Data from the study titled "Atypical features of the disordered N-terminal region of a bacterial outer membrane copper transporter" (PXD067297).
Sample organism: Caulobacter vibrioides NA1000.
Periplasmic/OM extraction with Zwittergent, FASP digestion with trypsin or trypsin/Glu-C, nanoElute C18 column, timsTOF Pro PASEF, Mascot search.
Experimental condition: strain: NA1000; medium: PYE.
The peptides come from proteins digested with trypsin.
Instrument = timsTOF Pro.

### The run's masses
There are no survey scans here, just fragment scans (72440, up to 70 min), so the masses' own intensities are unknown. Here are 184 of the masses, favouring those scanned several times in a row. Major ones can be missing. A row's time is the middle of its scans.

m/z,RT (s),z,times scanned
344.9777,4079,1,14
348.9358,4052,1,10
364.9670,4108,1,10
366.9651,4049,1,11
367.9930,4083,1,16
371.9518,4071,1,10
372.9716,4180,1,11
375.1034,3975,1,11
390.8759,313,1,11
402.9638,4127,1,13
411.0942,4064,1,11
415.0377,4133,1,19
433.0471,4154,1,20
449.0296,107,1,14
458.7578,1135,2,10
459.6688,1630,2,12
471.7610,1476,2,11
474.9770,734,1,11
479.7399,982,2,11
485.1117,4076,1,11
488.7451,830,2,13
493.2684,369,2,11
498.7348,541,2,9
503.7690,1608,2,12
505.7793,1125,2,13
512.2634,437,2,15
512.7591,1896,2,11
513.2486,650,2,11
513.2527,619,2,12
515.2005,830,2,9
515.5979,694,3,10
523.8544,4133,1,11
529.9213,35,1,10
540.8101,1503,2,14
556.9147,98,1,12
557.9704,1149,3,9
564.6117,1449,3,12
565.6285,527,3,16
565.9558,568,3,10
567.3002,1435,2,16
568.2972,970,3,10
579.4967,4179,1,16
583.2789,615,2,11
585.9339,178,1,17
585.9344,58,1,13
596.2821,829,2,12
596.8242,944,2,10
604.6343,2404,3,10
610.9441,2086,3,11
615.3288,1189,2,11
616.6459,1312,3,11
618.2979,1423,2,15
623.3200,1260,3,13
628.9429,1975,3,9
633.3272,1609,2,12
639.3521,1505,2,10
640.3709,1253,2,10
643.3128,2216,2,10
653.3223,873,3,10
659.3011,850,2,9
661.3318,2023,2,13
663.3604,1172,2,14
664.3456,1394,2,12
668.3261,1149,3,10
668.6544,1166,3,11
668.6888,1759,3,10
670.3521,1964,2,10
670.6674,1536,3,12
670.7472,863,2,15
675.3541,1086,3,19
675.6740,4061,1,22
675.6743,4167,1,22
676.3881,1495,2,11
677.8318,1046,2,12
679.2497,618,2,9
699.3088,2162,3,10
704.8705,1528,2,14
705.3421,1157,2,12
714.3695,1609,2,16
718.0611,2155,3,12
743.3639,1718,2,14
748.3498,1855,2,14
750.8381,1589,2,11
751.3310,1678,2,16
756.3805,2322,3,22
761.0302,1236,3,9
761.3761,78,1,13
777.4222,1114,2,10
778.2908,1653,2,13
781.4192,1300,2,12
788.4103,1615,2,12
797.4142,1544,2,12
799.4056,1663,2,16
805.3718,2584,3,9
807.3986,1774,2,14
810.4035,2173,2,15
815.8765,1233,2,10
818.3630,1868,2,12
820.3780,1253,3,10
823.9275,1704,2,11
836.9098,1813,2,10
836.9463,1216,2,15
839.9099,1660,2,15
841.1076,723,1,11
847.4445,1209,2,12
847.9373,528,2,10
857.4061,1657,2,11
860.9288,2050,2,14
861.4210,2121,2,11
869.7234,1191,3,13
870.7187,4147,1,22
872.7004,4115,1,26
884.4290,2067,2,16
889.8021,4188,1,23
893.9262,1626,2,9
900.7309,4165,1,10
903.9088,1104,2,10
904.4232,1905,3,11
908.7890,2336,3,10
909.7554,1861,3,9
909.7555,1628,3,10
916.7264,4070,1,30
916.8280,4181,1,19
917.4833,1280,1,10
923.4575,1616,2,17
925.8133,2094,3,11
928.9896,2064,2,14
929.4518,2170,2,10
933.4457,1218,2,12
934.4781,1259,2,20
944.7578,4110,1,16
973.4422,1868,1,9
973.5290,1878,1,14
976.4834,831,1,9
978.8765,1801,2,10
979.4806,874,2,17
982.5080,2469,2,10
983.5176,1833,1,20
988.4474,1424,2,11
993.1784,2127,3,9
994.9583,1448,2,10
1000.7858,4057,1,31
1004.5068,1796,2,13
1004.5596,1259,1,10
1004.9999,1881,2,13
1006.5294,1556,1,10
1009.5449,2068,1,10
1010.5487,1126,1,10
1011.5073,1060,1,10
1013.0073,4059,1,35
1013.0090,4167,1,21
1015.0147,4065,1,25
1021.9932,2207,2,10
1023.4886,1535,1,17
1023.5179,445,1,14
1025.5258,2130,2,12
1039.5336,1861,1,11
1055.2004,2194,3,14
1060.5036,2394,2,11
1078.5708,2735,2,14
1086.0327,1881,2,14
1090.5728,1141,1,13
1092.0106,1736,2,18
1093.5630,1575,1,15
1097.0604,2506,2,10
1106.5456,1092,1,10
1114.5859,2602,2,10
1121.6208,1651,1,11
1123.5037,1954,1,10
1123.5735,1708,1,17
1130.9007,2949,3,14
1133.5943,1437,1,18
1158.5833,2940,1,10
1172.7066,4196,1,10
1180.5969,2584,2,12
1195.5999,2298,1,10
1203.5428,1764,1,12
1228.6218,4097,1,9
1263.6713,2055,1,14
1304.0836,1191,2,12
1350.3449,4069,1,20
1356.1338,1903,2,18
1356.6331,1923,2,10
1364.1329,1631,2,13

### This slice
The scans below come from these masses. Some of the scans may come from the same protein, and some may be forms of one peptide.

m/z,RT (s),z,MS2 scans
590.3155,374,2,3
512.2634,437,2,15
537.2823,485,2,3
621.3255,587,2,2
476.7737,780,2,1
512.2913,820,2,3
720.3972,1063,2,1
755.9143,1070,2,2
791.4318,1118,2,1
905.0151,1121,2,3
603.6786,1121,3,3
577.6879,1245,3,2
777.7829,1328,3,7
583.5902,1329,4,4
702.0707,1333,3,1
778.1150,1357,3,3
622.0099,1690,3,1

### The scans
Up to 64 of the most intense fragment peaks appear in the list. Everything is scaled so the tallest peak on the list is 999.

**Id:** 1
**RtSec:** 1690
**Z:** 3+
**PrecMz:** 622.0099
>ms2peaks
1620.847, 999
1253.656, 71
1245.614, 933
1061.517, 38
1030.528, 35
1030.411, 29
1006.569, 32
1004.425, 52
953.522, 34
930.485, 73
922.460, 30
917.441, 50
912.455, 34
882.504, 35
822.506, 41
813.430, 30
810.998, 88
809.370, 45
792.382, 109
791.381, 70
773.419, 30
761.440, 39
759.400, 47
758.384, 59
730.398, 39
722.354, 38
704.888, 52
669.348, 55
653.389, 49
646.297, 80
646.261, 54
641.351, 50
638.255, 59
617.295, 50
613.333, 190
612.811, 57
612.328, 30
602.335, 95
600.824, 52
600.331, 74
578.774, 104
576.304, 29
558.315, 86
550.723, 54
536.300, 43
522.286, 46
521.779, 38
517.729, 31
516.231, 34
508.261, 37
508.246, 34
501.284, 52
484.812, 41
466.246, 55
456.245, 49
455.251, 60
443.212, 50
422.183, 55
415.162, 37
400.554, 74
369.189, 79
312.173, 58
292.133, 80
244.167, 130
Interpretation: no reliable match

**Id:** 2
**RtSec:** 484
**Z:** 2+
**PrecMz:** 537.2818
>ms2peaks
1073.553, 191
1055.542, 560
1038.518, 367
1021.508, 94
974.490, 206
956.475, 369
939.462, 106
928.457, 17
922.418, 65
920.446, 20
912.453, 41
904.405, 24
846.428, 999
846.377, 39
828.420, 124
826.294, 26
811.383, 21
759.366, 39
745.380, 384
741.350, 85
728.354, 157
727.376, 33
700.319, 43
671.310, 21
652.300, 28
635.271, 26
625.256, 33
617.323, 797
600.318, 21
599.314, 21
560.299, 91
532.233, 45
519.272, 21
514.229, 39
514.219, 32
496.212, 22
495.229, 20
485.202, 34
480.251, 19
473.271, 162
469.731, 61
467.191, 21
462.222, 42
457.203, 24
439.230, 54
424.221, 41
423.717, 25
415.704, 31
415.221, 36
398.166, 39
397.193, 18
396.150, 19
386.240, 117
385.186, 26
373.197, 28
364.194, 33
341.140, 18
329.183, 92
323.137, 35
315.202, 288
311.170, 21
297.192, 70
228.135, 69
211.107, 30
Interpretation: VQTQGSSAPAK (99%)
Source protein: Stalk-specific protein X (stpX, A0A0H3C927)
Peaks accounted for:
  315.202 y3+ +PAK
  386.240 y4+ +A
  473.271 y5+ +S
  560.299 y6+ +S
  617.323 y7+ +G
  745.380 y8+ +Q
  373.197 y8++
  846.428 y9+ +T
  423.717 y9++
  974.490 y10+ +Q
  228.135 b2+ +VQ
  329.183 b3+ +T
  759.366 b8+
  297.192 y3-H2O+
  599.314 y7-H2O+
  727.376 y8-H2O+
  728.354 y8-NH3+
  364.194 y8-H2O++
  828.420 y9-H2O+
  956.475 y10-H2O+
  211.107 b2-NH3+
  311.170 b3-H2O+
  439.230 b4-H2O+
  671.310 b7-NH3+
  741.350 b8-H2O+
  1073.553 precursor+

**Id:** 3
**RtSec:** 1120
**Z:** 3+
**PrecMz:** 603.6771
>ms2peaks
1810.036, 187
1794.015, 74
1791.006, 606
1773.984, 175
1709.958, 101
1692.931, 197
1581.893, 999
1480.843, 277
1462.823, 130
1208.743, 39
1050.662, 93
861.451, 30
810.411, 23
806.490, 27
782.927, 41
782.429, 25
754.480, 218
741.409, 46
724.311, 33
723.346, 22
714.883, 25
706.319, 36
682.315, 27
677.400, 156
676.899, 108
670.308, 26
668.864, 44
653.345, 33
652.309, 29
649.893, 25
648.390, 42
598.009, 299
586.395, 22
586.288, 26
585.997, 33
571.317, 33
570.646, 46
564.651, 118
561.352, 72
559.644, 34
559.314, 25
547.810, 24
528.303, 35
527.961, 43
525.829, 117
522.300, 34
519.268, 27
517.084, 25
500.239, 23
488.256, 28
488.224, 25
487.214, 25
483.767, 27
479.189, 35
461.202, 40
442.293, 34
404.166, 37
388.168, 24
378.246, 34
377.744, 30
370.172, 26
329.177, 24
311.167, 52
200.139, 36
Against scan 2, the neutral mass is about 735.46 Da heavier. Shared peaks include scan 2's b3+. Moved by the same mass: scan 2's y3+ to 1050.662 (y11+ here), y5+ to 1208.743 (y13+ here), y8+ to 1480.843 (y16+ here), y9+ to 1581.893 (y17+ here), y10+ to 1709.958 (y18+ here).
Interpretation: VQTQGSSAPAKPAVVAAVK (99%)
Source protein: Stalk-specific protein X (stpX, A0A0H3C927)
Peaks accounted for:
  586.395 y6+
  754.480 y8+ +PA
  377.744 y8++
  1050.662 y11+ +PAK
  525.829 y11++
  561.352 y12++ +A
  1208.743 y13+ +S
  648.390 y14++ +S
  676.899 y15++ +G
  1480.843 y16+ +Q
  1581.893 y17+ +T
  1709.958 y18+ +Q
  329.177 b3+ +VQT
  782.429 b17++
  1462.823 y16-H2O+
  782.927 y17-NH3++
  1692.931 y18-NH3+
  311.167 b3-H2O+
  670.308 b7-H2O+
  519.268 b11-H2O++
  653.345 b14-NH3++
  200.139 a2+
  598.009 precursor-NH3+++
  677.400 y15++ M+1

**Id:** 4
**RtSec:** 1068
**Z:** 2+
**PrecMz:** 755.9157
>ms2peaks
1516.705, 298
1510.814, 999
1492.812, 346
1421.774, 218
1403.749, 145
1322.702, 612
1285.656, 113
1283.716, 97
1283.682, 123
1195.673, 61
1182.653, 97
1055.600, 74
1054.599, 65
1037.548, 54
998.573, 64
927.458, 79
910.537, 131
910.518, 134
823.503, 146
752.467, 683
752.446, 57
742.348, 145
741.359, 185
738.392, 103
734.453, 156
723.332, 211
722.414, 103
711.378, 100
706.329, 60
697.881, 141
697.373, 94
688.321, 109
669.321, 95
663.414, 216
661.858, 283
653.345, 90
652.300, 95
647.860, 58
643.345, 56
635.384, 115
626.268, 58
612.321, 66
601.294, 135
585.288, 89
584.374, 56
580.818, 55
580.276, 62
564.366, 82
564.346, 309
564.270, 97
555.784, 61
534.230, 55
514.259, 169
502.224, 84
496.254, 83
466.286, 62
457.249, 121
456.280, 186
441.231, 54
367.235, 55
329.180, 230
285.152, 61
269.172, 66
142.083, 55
Compared with scan 3, this peptide measures about 298.19 Da lighter. Recurring here: scan 3's b3+. Shifted by that mass: scan 3's y8+ to 456.280 (y5+ here), y11+ to 752.467 (y8+ here), y13+ to 910.537 (y10+ here), y16+ to 1182.653 (y13+ here), y17+ to 1283.682 (y14+ here).
Interpretation: VQTQGSSAPAKPAVVA (99%)
Source protein: Stalk-specific protein X (stpX, A0A0H3C927)
Peaks accounted for:
  456.280 y5+
  584.374 y6+ +K
  752.467 y8+ +PA
  823.503 y9+ +A
  910.537 y10+ +S
  1054.599 y12+ +GS
  1182.653 y13+ +Q
  1283.682 y14+ +T
  329.180 b3+ +VQT
  457.249 b4+ +Q
  514.259 b5+ +G
  601.294 b6+ +S
  688.321 b7+ +S
  927.458 b10+ +APA
  612.321 b13++ +KPA
  1322.702 b14+ +V
  661.858 b14++
  1421.774 b15+ +V
  711.378 b15++
  697.373 y15-H2O++
  496.254 b5-H2O+
  741.359 b8-H2O+
  742.348 b8-NH3+
  1037.548 b11-H2O+
  653.345 b14-NH3++
  1403.749 b15-H2O+
  1510.814 precursor+
  367.235 PAVV internal
  564.346 PAKPAV internal
  1055.600 y12+ M+1

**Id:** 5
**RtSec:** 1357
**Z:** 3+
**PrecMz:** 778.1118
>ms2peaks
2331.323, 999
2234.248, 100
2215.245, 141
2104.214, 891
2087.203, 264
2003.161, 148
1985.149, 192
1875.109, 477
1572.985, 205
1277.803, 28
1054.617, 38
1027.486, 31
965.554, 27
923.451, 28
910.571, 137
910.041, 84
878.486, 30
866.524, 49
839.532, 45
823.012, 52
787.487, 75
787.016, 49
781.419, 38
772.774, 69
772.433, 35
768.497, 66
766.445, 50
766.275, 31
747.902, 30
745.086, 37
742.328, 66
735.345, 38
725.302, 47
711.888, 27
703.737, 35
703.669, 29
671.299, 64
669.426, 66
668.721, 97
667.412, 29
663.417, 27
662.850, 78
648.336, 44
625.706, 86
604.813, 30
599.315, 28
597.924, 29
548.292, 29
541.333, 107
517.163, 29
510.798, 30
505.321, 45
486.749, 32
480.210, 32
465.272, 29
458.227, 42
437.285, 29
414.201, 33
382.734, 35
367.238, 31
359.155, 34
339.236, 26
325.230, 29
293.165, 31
Interpretation: VQ(deam)TQGSSAPAKPAVVAAVKPVTPK (45%); or VQTQ(deam)GSSAPAKPAVVAAVKPVTPK (10%); or something unlisted (45%)
Same sequence; the site is what is uncertain.
Source protein: Stalk-specific protein X (stpX, A0A0H3C927), if the peptide is right
Peaks accounted for under the best match:
  541.333 y5+
  669.426 y6+ +K
  768.497 y7+ +V
  839.532 y8+ +A
  910.571 y9+ +A
  505.321 y10++ +V
  1572.985 y16+
  1875.109 y20+
  2003.161 y21+ +Q
  2104.214 y22+ +T
  745.086 y23+++ +Q(deam)
  458.227 b4+
  711.888 b15++
  1985.149 y21-H2O+
  2087.203 y22-NH3+
  2215.245 y23-H2O+
  671.299 b7-H2O+
  742.328 b8-H2O+
  772.433 precursor-NH3+++
  359.155 Q(deam)TQ internal
  772.774 precursor-NH3+++ M+1

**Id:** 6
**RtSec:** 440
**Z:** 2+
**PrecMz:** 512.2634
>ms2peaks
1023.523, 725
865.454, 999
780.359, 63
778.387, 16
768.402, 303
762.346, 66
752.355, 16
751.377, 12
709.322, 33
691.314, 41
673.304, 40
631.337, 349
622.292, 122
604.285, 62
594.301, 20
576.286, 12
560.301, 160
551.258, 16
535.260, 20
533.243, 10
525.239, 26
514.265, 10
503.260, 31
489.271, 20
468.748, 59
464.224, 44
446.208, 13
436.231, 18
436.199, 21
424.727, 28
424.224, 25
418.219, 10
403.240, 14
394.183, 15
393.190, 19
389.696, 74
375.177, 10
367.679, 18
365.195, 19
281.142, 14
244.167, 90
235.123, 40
Interpretation: SAPHAASSAPK (99%)
Source protein: Stalk-specific protein X (stpX, A0A0H3C927)
Peaks accounted for:
  244.167 y2+ +PK
  489.271 y5+ +SSA
  560.301 y6+ +A
  631.337 y7+ +A
  768.402 y8+ +H
  865.454 y9+ +P
  468.748 y10++ +A
  393.190 b4+
  464.224 b5+ +A
  535.260 b6+ +A
  622.292 b7+ +S
  709.322 b8+ +S
  780.359 b9+ +A
  751.377 y8-NH3+
  424.224 y9-H2O++
  375.177 b4-H2O+
  446.208 b5-H2O+
  604.285 b7-H2O+
  691.314 b8-H2O+
  762.346 b9-H2O+
  365.195 a4+
  436.231 a5+
  594.301 a7+
  503.260 precursor-H2O++
  1023.523 precursor+
  551.258 PHAASS internal

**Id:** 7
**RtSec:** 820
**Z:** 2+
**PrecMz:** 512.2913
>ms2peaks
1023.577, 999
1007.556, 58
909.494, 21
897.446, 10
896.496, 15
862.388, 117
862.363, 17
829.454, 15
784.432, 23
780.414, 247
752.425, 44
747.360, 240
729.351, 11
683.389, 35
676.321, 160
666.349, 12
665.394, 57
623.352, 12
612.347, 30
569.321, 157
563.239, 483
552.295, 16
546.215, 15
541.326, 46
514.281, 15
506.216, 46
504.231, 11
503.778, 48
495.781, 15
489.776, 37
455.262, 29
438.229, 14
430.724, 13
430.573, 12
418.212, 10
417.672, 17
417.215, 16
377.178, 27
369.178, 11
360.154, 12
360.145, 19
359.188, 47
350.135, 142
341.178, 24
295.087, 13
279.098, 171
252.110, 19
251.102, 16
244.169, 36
Interpretation: unidentified

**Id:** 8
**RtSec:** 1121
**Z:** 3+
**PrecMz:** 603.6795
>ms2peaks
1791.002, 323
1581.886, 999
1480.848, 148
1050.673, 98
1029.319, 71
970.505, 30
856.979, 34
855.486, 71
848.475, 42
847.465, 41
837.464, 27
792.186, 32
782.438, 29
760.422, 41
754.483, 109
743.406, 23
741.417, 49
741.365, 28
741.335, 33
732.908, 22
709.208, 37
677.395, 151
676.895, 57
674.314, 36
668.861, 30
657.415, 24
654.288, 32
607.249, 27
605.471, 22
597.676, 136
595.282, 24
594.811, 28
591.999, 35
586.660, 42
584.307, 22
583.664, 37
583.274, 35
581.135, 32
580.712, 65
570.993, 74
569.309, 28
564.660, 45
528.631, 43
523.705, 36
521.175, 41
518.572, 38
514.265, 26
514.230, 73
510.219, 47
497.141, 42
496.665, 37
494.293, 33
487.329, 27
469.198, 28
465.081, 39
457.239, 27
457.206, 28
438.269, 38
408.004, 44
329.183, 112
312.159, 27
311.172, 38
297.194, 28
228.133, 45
Same precursor as scan 3 and at about the same time. Recurring here: that scan's b3+, b17++, y8+, y11+, y15++, y16+ and y17+.
Interpretation: VQTQGSSAPAKPAVVAAVK (99%)
Source protein: Stalk-specific protein X (stpX, A0A0H3C927)
Peaks accounted for:
  487.329 y5+
  754.483 y8+ +PAV
  1050.673 y11+ +PAK
  676.895 y15++
  1480.848 y16+ +Q
  1581.886 y17+ +T
  855.486 y18++ +Q
  228.133 b2+ +VQ
  329.183 b3+ +T
  457.239 b4+ +Q
  514.265 b5+ +G
  782.438 b17++
  311.172 b3-H2O+
  312.159 b3-NH3+
  583.274 b6-H2O+
  741.365 b8-H2O+
  597.676 precursor-H2O+++
  297.194 PAK internal
  438.269 PAVVA internal

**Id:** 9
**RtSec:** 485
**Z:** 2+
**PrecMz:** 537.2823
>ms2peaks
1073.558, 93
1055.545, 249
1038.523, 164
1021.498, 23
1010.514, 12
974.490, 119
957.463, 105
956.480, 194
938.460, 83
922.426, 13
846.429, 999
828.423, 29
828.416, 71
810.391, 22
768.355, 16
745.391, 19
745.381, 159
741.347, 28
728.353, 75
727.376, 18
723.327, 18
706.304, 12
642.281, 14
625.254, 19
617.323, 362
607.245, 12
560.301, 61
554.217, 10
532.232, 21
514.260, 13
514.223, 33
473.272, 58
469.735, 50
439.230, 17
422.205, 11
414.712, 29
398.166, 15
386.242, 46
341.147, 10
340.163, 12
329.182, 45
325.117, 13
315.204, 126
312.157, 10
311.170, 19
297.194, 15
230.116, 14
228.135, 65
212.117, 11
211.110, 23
Same precursor as scan 2 and at about the same time. The peaks in common include scan 2's y3+, y4+, y5+, y6+, y7+, y8+, y9+ and y10+.
Interpretation: VQTQGSSAPAK (99%)
Source protein: Stalk-specific protein X (stpX, A0A0H3C927)
Peaks accounted for:
  315.204 y3+ +PAK
  386.242 y4+ +A
  473.272 y5+ +S
  560.301 y6+ +S
  617.323 y7+ +G
  745.381 y8+ +Q
  846.429 y9+ +T
  974.490 y10+ +Q
  228.135 b2+ +VQ
  329.182 b3+ +T
  514.260 b5+ +QG
  297.194 y3-H2O+
  727.376 y8-H2O+
  728.353 y8-NH3+
  828.423 y9-H2O+
  414.712 y9-H2O++
  956.480 y10-H2O+
  957.463 y10-NH3+
  211.110 b2-NH3+
  311.170 b3-H2O+
  312.157 b3-NH3+
  439.230 b4-H2O+
  741.347 b8-H2O+
  1073.558 precursor+

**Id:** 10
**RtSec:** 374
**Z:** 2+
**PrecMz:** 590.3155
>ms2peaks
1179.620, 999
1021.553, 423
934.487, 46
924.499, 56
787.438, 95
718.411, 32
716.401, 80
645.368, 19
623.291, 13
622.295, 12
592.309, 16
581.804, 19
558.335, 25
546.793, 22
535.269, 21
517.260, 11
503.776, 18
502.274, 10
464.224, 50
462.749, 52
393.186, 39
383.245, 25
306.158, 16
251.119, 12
Against scan 6, the neutral mass is about 156.10 Da heavier. Shared peaks include that scan's b4+, b5+, b6+ and b7+. Shifted by that mass: that scan's y5+ to 645.368 (y6+ here), y6+ to 716.401 (y7+ here), y7+ to 787.438 (y8+ here), y8+ to 924.499 (y9+ here), y9+ to 1021.553 (y10+ here).
Interpretation: SAPHAASSAPKR (99%)
Source protein: Stalk-specific protein X (stpX, A0A0H3C927)
Peaks accounted for:
  558.335 y5+
  645.368 y6+ +S
  716.401 y7+ +A
  787.438 y8+ +A
  924.499 y9+ +H
  462.749 y9++
  1021.553 y10+ +P
  546.793 y11++ +A
  393.186 b4+
  464.224 b5+ +A
  535.269 b6+ +A
  622.295 b7+ +S
  383.245 y3-NH3+
  502.274 y10-H2O++
  517.260 b6-H2O+
  581.804 precursor-NH3++
  1179.620 precursor+
  306.158 APH internal

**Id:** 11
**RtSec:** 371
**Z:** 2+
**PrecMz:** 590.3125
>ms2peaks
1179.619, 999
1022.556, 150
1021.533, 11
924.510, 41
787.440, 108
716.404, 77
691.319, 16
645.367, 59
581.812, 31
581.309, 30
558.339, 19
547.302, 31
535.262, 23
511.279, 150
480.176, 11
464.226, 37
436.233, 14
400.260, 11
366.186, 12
Same precursor as scan 10 and at about the same time. Shared peaks include scan 10's b5+, b6+, y5+, y6+, y7+ and y8+.
Interpretation: SAPHAASSAPKR (99%)
Source protein: Stalk-specific protein X (stpX, A0A0H3C927)
Peaks accounted for:
  558.339 y5+
  645.367 y6+ +S
  716.404 y7+ +A
  787.440 y8+ +A
  511.279 y10++ +PH
  464.226 b5+
  535.262 b6+ +A
  691.319 b8-H2O+
  436.233 a5+
  581.309 precursor-H2O++
  1179.619 precursor+
  581.812 precursor-H2O++ M+1

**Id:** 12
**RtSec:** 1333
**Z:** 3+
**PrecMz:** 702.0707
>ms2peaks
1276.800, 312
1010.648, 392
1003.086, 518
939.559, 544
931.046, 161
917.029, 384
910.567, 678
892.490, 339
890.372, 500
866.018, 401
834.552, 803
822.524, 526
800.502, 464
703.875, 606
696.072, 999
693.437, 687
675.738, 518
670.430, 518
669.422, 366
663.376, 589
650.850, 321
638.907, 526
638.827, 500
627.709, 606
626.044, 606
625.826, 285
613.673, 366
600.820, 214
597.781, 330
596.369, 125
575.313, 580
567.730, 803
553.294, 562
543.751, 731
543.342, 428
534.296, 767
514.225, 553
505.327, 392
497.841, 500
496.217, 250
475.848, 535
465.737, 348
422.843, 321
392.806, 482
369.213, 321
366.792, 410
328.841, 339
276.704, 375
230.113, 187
Interpretation: TQGSSAPAKPAVVAAVKPVTPK (90%)
Source protein: Stalk-specific protein X (stpX, A0A0H3C927)
Peaks accounted for:
  669.422 y6+
  910.567 y9+ +AAV
  505.327 y10++ +V
  1276.800 y13+ +PAV
  638.907 y13++
  822.524 y17++
  866.018 y18++ +S
  230.113 b2+ +TQ
  931.046 b20++
  514.225 b6-H2O+
  696.072 precursor-H2O+++

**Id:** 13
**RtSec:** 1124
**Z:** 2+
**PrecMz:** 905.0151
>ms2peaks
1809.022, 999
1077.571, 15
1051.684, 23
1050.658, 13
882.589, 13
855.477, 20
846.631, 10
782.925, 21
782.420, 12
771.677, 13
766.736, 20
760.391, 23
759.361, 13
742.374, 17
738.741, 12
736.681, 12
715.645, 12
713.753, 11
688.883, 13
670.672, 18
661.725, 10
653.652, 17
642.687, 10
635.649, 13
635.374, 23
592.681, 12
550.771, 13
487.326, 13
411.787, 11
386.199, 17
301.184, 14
The same neutral mass as scan 8, in a different charge state and at about the same time. Shared peaks include that scan's b17++, y5+, y11+ and y18++.
Interpretation: VQTQGSSAPAKPAVVAAVK (85%); or something unlisted (15%)
Source protein: Stalk-specific protein X (stpX, A0A0H3C927)
Peaks accounted for:
  487.326 y5+
  882.589 y9+
  1050.658 y11+ +PA
  855.477 y18++
  759.361 b8+
  782.420 b17++
  782.925 y17-NH3++
  301.184 a3+
  1809.022 precursor+

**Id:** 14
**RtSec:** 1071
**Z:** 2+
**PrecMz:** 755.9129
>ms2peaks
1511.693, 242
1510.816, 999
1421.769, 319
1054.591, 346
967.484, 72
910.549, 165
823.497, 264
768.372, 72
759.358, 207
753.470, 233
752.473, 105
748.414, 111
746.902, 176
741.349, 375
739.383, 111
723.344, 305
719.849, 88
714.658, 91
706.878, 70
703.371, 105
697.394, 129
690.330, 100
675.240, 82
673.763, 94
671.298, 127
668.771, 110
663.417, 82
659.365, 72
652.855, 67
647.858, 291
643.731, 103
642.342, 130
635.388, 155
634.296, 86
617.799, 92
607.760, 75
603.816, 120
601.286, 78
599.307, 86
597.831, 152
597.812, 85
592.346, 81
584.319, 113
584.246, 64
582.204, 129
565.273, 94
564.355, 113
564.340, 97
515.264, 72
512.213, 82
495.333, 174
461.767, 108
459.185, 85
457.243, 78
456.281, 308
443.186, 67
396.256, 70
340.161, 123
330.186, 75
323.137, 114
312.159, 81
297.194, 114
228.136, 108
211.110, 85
Same precursor as scan 4 and at about the same time. Shared peaks include that scan's b4+, b6+, b15+, y5+, y8+, y9+, y10+ and y12+.
Interpretation: VQTQGSSAPAKPAVVA (85%); or something unlisted (15%)
Source protein: Stalk-specific protein X (stpX, A0A0H3C927)
Peaks accounted for:
  456.281 y5+
  752.473 y8+ +PAK
  823.497 y9+ +A
  910.549 y10+ +S
  1054.591 y12+ +GS
  642.342 y14++ +TQ
  228.136 b2+ +VQ
  457.243 b4+ +TQ
  601.286 b6+ +GS
  759.358 b8+ +SA
  1421.769 b15+
  211.110 b2-NH3+
  312.159 b3-NH3+
  671.298 b7-NH3+
  741.349 b8-H2O+
  603.816 b13-NH3++
  652.855 b14-H2O++
  746.902 precursor-H2O++
  1510.816 precursor+
  297.194 PAK internal

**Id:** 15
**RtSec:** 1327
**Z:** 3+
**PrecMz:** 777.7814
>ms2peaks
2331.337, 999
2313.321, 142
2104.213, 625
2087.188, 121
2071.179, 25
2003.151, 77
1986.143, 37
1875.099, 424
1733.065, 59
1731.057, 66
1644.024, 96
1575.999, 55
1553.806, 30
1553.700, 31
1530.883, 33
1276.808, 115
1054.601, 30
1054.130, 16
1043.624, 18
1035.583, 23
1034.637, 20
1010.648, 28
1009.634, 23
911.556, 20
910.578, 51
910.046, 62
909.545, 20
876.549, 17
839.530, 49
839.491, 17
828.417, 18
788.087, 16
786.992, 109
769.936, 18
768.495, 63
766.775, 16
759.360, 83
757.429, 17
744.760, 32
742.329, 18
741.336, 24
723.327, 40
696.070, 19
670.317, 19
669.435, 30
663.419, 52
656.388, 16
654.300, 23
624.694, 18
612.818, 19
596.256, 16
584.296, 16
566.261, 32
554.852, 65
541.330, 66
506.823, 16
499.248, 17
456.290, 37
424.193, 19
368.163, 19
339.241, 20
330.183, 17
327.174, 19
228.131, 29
Against scan 12, this peptide measures about 227.13 Da heavier. Recurring here: that scan's y6+, y9+ and y13+.
Interpretation: VQTQGSSAPAKPAVVAAVKPVTPK (99%)
Source protein: Stalk-specific protein X (stpX, A0A0H3C927)
Peaks accounted for:
  541.330 y5+
  669.435 y6+ +K
  768.495 y7+ +V
  839.530 y8+ +A
  910.578 y9+ +A
  1009.634 y10+ +V
  554.852 y11++ +V
  1276.808 y13+ +PA
  786.992 y16++ +PAK
  1644.024 y17+ +A
  1731.057 y18+ +S
  909.545 y19++ +S
  1875.099 y20+ +G
  2003.151 y21+ +Q
  2104.213 y22+ +T
  744.760 y23+++ +Q
  228.131 b2+ +VQ
  759.360 b8+
  1986.143 y21-NH3+
  2087.188 y22-NH3+
  1043.624 y22-H2O++
  670.317 b7-H2O+
  742.329 b8-NH3+
  2071.179 b22-NH3+
  1035.583 b22-H2O++
  2331.337 precursor+

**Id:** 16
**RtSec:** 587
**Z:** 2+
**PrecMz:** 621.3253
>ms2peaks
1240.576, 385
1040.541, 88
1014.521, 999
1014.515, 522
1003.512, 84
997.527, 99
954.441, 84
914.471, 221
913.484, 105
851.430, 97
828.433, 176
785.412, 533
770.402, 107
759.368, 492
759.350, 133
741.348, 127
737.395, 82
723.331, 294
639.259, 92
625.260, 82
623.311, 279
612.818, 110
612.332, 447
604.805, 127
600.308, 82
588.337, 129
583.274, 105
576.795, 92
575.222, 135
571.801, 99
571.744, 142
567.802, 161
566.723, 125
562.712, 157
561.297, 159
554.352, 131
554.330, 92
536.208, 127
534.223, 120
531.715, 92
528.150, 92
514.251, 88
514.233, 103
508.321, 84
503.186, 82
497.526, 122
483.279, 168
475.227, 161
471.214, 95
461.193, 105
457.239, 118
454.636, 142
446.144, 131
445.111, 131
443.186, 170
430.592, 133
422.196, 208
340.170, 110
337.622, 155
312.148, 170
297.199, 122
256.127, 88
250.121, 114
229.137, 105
Compared with scan 9, the neutral mass is about 168.09 Da heavier. Moved by the same mass: that scan's y4+ to 554.330 (y6+ here), y7+ to 785.412 (y9+ here), y8+ to 913.484 (y10+ here), y9+ to 1014.521 (y11+ here).
Interpretation: VQTQGSSAPAKPA (99%)
Source protein: Stalk-specific protein X (stpX, A0A0H3C927)
Peaks accounted for:
  554.330 y6+
  785.412 y9+ +GSS
  913.484 y10+ +Q
  1014.521 y11+ +T
  571.801 y12++ +Q
  457.239 b4+
  759.368 b8+
  576.795 b12++
  583.274 b6-H2O+
  741.348 b8-H2O+
  567.802 b12-H2O++
  612.332 precursor-H2O++
  612.818 precursor-NH3++
  256.127 SAP internal

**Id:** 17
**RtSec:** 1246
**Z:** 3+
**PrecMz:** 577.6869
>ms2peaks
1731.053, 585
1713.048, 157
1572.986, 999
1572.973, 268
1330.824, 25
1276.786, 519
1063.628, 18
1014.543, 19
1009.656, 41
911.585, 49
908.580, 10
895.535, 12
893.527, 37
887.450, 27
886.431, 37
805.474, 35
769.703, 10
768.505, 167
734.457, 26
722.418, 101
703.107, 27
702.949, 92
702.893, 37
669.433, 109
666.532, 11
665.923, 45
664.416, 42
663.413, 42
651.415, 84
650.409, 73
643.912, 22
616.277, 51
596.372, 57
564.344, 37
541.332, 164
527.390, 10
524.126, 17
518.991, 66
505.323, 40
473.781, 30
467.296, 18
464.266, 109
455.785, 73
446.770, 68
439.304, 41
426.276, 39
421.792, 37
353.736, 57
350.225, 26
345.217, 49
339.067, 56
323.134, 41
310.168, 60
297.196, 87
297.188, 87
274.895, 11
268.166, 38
Against scan 12, this peptide measures about 373.15 Da lighter. Recurring here: that scan's y6+, y10++ and y13+.
Interpretation: SAPAKPAVVAAVKPVTPK (99%)
Source protein: Stalk-specific protein X (stpX, A0A0H3C927)
Peaks accounted for:
  345.217 y3+ +TPK
  541.332 y5+ +PV
  669.433 y6+ +K
  768.505 y7+ +V
  455.785 y9++ +AA
  1009.656 y10+ +V
  505.323 y10++
  1276.786 y13+ +PAV
  702.949 y14++ +K
  1572.986 y16+ +PA
  722.418 b8+
  446.770 b10++ +VA
  426.276 y4-H2O+
  651.415 y6-H2O+
  1731.053 precursor+
  268.166 PAV internal

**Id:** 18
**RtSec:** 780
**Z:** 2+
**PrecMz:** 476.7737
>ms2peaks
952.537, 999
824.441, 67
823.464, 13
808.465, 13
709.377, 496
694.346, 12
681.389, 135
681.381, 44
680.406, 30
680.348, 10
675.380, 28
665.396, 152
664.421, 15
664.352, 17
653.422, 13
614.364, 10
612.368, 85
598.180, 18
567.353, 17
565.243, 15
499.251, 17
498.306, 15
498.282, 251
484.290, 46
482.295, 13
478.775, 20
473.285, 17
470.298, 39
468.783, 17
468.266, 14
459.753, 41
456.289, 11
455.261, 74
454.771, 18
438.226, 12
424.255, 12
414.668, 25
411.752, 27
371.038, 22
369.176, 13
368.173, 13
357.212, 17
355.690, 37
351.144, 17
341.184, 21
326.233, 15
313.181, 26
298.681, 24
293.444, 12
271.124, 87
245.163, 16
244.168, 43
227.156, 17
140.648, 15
Interpretation: MRPIPNPK (35%); or something unlisted (65%)
Source protein: Stalk-specific protein X (stpX, A0A0H3C927), if the peptide is right
Peaks accounted for:
  244.168 y2+ +PK
  455.261 y4+ +PN
  665.396 y6+ +PI
  498.282 b4+
  709.377 b6+ +PN
  341.184 y3-NH3+
  438.226 y4-NH3+
  271.124 b2-NH3+
  368.173 b3-NH3+
  357.212 a3+
  681.381 a6+
  468.266 precursor-NH3++
  952.537 precursor+

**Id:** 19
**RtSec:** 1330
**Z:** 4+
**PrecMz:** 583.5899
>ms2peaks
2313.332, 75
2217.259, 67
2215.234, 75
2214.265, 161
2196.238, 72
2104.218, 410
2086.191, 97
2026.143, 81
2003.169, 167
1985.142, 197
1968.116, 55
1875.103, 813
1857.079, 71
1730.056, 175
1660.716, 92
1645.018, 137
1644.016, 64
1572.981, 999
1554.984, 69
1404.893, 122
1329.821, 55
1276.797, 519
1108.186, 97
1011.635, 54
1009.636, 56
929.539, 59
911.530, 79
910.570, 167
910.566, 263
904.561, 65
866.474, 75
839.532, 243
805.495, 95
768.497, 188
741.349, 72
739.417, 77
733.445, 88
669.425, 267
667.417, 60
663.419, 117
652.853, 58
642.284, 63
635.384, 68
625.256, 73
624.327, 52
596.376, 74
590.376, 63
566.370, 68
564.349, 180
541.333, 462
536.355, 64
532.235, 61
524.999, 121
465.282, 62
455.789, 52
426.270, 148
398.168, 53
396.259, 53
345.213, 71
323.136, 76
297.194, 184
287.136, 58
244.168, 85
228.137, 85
The same neutral mass as scan 15, in a different charge state and at about the same time. Shared peaks include that scan's y8+, y9+, y10+, y13+, y17+, y20+, y21+ and y22+.
Interpretation: VQTQGSSAPAKPAVVAAVKPVTPK (99%)
Source protein: Stalk-specific protein X (stpX, A0A0H3C927)
Peaks accounted for:
  244.168 y2+ +PK
  345.213 y3+ +T
  541.333 y5+ +PV
  669.425 y6+ +K
  768.497 y7+ +V
  839.532 y8+ +A
  910.570 y9+ +A
  455.789 y9++
  1009.636 y10+ +V
  590.376 y12++ +AV
  1276.797 y13+ +P
  426.270 y13+++
  1404.893 y14+ +K
  1572.981 y16+ +PA
  524.999 y16+++
  1644.016 y17+ +A
  1875.103 y20+ +GSS
  2003.169 y21+ +Q
  2104.218 y22+ +T
  228.137 b2+ +VQ
  1554.984 y16-H2O+
  1857.079 y20-H2O+
  929.539 y20-NH3++
  1985.142 y21-H2O+
  2086.191 y22-H2O+
  2214.265 y23-H2O+
  2215.234 y23-NH3+
  741.349 b8-H2O+
  652.853 b14-H2O++
  287.136 TQG internal
  297.194 PAK internal
  396.259 KPAV internal
  465.282 PAKPA internal
  564.349 PAKPAV internal

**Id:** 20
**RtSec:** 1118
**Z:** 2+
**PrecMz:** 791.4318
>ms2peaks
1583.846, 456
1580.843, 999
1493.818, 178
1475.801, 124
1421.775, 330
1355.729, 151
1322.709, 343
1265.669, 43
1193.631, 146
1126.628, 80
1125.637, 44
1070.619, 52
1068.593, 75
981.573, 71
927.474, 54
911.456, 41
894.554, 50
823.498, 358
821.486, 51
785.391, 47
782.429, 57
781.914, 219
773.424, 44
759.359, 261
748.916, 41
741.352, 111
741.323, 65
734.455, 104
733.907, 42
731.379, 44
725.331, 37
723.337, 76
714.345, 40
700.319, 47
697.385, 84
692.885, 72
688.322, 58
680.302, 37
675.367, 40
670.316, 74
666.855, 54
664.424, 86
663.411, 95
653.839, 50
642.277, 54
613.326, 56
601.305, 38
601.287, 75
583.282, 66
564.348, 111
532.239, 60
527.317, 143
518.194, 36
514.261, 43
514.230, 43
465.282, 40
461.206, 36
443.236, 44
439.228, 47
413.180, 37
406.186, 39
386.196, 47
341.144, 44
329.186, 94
Against scan 4, this peptide measures about 71.03 Da heavier. Shared peaks include that scan's b3+, b5+, b6+, b7+, b14+ and b15+. Shifted by that mass: that scan's y5+ to 527.317 (y6+ here), y8+ to 823.498 (y9+ here), y9+ to 894.554 (y10+ here), y10+ to 981.573 (y11+ here), y12+ to 1125.637 (y13+ here).
Interpretation: VQTQGSSAPAKPAVVAA (99%)
Source protein: Stalk-specific protein X (stpX, A0A0H3C927)
Peaks accounted for:
  527.317 y6+
  823.498 y9+ +PAK
  894.554 y10+ +A
  981.573 y11+ +S
  1068.593 y12+ +S
  1125.637 y13+ +G
  329.186 b3+ +VQT
  514.261 b5+ +QG
  601.287 b6+ +S
  688.322 b7+ +S
  759.359 b8+ +A
  1322.709 b14+
  1421.775 b15+ +V
  439.228 b4-H2O+
  583.282 b6-H2O+
  670.316 b7-H2O+
  741.352 b8-H2O+
  1475.801 b16-NH3+
  782.429 precursor-H2O++
  465.282 PAKPA internal
  564.348 PAKPAV internal

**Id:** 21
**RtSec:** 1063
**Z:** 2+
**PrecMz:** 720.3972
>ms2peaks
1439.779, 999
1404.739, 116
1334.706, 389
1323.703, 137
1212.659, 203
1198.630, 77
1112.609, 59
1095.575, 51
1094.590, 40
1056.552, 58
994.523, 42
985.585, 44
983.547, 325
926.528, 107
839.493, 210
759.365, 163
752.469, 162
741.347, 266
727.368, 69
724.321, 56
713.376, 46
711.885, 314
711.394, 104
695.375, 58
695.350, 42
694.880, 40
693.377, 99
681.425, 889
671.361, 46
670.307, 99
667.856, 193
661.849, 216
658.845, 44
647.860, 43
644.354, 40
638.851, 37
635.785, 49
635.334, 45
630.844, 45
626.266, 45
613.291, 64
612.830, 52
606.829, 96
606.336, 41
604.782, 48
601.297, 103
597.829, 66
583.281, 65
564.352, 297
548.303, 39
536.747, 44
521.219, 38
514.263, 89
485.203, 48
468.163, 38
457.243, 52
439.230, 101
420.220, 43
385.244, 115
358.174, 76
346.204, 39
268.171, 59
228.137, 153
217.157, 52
Relative to scan 14, this peptide measures about 71.03 Da lighter. Recurring here: that scan's b2+, b4+, b6+ and b8+. Shifted by that mass, divided by the ion's charge: that scan's y5+ to 385.244 (y4+ here), y8+ to 681.425 (y7+ here), y9+ to 752.469 (y8+ here), y12+ to 983.547 (y11+ here), y14++ to 606.829 (y13++ here).
Interpretation: VQTQGSSAPAKPAVV (99%)
Source protein: Stalk-specific protein X (stpX, A0A0H3C927)
Peaks accounted for:
  217.157 y2+ +VV
  385.244 y4+ +PA
  681.425 y7+ +PAK
  752.469 y8+ +A
  839.493 y9+ +S
  926.528 y10+ +S
  983.547 y11+ +G
  1212.659 y13+ +TQ
  606.829 y13++
  228.137 b2+ +VQ
  457.243 b4+ +TQ
  514.263 b5+ +G
  601.297 b6+ +S
  759.365 b8+ +SA
  661.849 b14++
  1094.590 y12-NH3+
  597.829 y13-H2O++
  1323.703 y14-NH3+
  439.230 b4-H2O+
  583.281 b6-H2O+
  670.307 b7-H2O+
  741.347 b8-H2O+
  711.394 precursor-H2O++
  711.885 precursor-NH3++
  1439.779 precursor+
  358.174 QTQ internal
  564.352 PAKPAV internal

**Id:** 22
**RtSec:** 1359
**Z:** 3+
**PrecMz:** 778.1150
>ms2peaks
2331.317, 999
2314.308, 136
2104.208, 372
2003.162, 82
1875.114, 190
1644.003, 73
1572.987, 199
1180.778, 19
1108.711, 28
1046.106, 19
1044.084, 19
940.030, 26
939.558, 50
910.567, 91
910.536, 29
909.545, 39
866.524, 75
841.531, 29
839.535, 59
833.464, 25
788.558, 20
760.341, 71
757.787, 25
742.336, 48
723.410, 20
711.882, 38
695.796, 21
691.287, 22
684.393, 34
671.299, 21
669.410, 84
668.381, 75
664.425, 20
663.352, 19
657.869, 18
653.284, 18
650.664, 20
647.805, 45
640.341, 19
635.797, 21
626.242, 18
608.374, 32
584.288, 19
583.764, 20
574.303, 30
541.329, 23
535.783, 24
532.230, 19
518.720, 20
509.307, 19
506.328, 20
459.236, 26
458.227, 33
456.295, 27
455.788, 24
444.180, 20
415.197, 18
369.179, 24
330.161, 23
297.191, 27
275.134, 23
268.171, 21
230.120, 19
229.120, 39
Against scan 19, the neutral mass is about 0.99 Da heavier. Recurring here: scan 19's y8+, y9+, y9++, y16+, y17+, y20+, y21+ and y22+.
Interpretation: VQ(deam)TQGSSAPAKPAVVAAVKPVTPK (85%); or something unlisted (15%)
Source protein: Stalk-specific protein X (stpX, A0A0H3C927)
Peaks accounted for:
  541.329 y5+
  839.535 y8+ +AVK
  910.567 y9+ +A
  455.788 y9++
  1108.711 y11+ +VV
  1572.987 y16+
  1644.003 y17+ +A
  909.545 y19++ +SS
  1875.114 y20+ +G
  2003.162 y21+ +Q
  2104.208 y22+ +T
  229.120 b2+ +VQ(deam)
  330.161 b3+ +T
  458.227 b4+ +Q
  760.341 b8+
  711.882 b15++
  1044.084 y22-NH3++
  671.299 b7-H2O+
  742.336 b8-H2O+
  297.191 PAK internal
  509.307 PAVVAA internal

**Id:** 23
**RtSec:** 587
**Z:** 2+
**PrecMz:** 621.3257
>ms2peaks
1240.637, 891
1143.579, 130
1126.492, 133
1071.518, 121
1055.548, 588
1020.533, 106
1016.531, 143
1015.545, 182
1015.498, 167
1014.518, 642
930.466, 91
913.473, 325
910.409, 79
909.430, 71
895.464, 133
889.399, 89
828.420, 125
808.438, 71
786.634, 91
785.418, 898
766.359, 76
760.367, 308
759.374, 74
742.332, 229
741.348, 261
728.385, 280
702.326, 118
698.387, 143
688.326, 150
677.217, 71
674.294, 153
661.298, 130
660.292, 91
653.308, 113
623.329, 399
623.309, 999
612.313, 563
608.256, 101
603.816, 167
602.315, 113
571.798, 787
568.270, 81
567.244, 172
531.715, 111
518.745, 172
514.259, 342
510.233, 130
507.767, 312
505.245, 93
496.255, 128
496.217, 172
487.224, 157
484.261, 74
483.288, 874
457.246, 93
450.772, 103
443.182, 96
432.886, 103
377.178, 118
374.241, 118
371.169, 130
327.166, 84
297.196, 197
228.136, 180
Same precursor as scan 16 and at about the same time. Shared peaks include scan 16's b4+, b8+, y9+, y10+, y11+ and y12++.
Interpretation: VQTQGSSAPAKPA (99%)
Source protein: Stalk-specific protein X (stpX, A0A0H3C927)
Peaks accounted for:
  483.288 y5+
  728.385 y8+ +SSA
  785.418 y9+ +G
  913.473 y10+ +Q
  1014.518 y11+ +T
  507.767 y11++
  571.798 y12++ +Q
  228.136 b2+ +VQ
  457.246 b4+ +TQ
  514.259 b5+ +G
  688.326 b7+ +SS
  759.374 b8+ +A
  1055.548 b11+ +PAK
  895.464 y10-H2O+
  496.255 b5-H2O+
  741.348 b8-H2O+
  742.332 b8-NH3+
  909.430 b10-H2O+
  910.409 b10-NH3+
  612.313 precursor-H2O++
  327.166 SAPA internal

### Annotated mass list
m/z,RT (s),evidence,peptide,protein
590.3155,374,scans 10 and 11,SAPHAASSAPKR,stpX
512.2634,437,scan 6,SAPHAASSAPK,stpX
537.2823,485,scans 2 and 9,VQTQGSSAPAK,stpX
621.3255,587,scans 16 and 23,VQTQGSSAPAKPA,stpX
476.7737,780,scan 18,MRPIPNPK (only a guess),"stpX, if the peptide is right"
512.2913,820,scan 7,unlabelled,-
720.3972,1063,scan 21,VQTQGSSAPAKPAVV,stpX
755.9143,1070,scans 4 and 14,VQTQGSSAPAKPAVVA,stpX
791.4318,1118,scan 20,VQTQGSSAPAKPAVVAA,stpX
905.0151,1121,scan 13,VQTQGSSAPAKPAVVAAVK,stpX
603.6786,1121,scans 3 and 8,VQTQGSSAPAKPAVVAAVK,stpX
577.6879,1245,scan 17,SAPAKPAVVAAVKPVTPK,stpX
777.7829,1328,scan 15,VQTQGSSAPAKPAVVAAVKPVTPK,stpX
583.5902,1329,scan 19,VQTQGSSAPAKPAVVAAVKPVTPK,stpX
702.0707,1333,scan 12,TQGSSAPAKPAVVAAVKPVTPK,stpX
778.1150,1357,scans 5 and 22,VQ(deam)TQGSSAPAKPAVVAAVKPVTPK,stpX
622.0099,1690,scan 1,unlabelled,-

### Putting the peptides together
- Scans 2, 3, 4, 6, 8, 9, 10, 11, 12, 13, 14, 15, 16, 17, 19, 20, 21, 22 and 23: 11 peptides of Stalk-specific protein X (stpX, A0A0H3C927). These scans cover residues 117-128 and 133-156 of its 642 residues. Scans 5 and 18 may belong here too.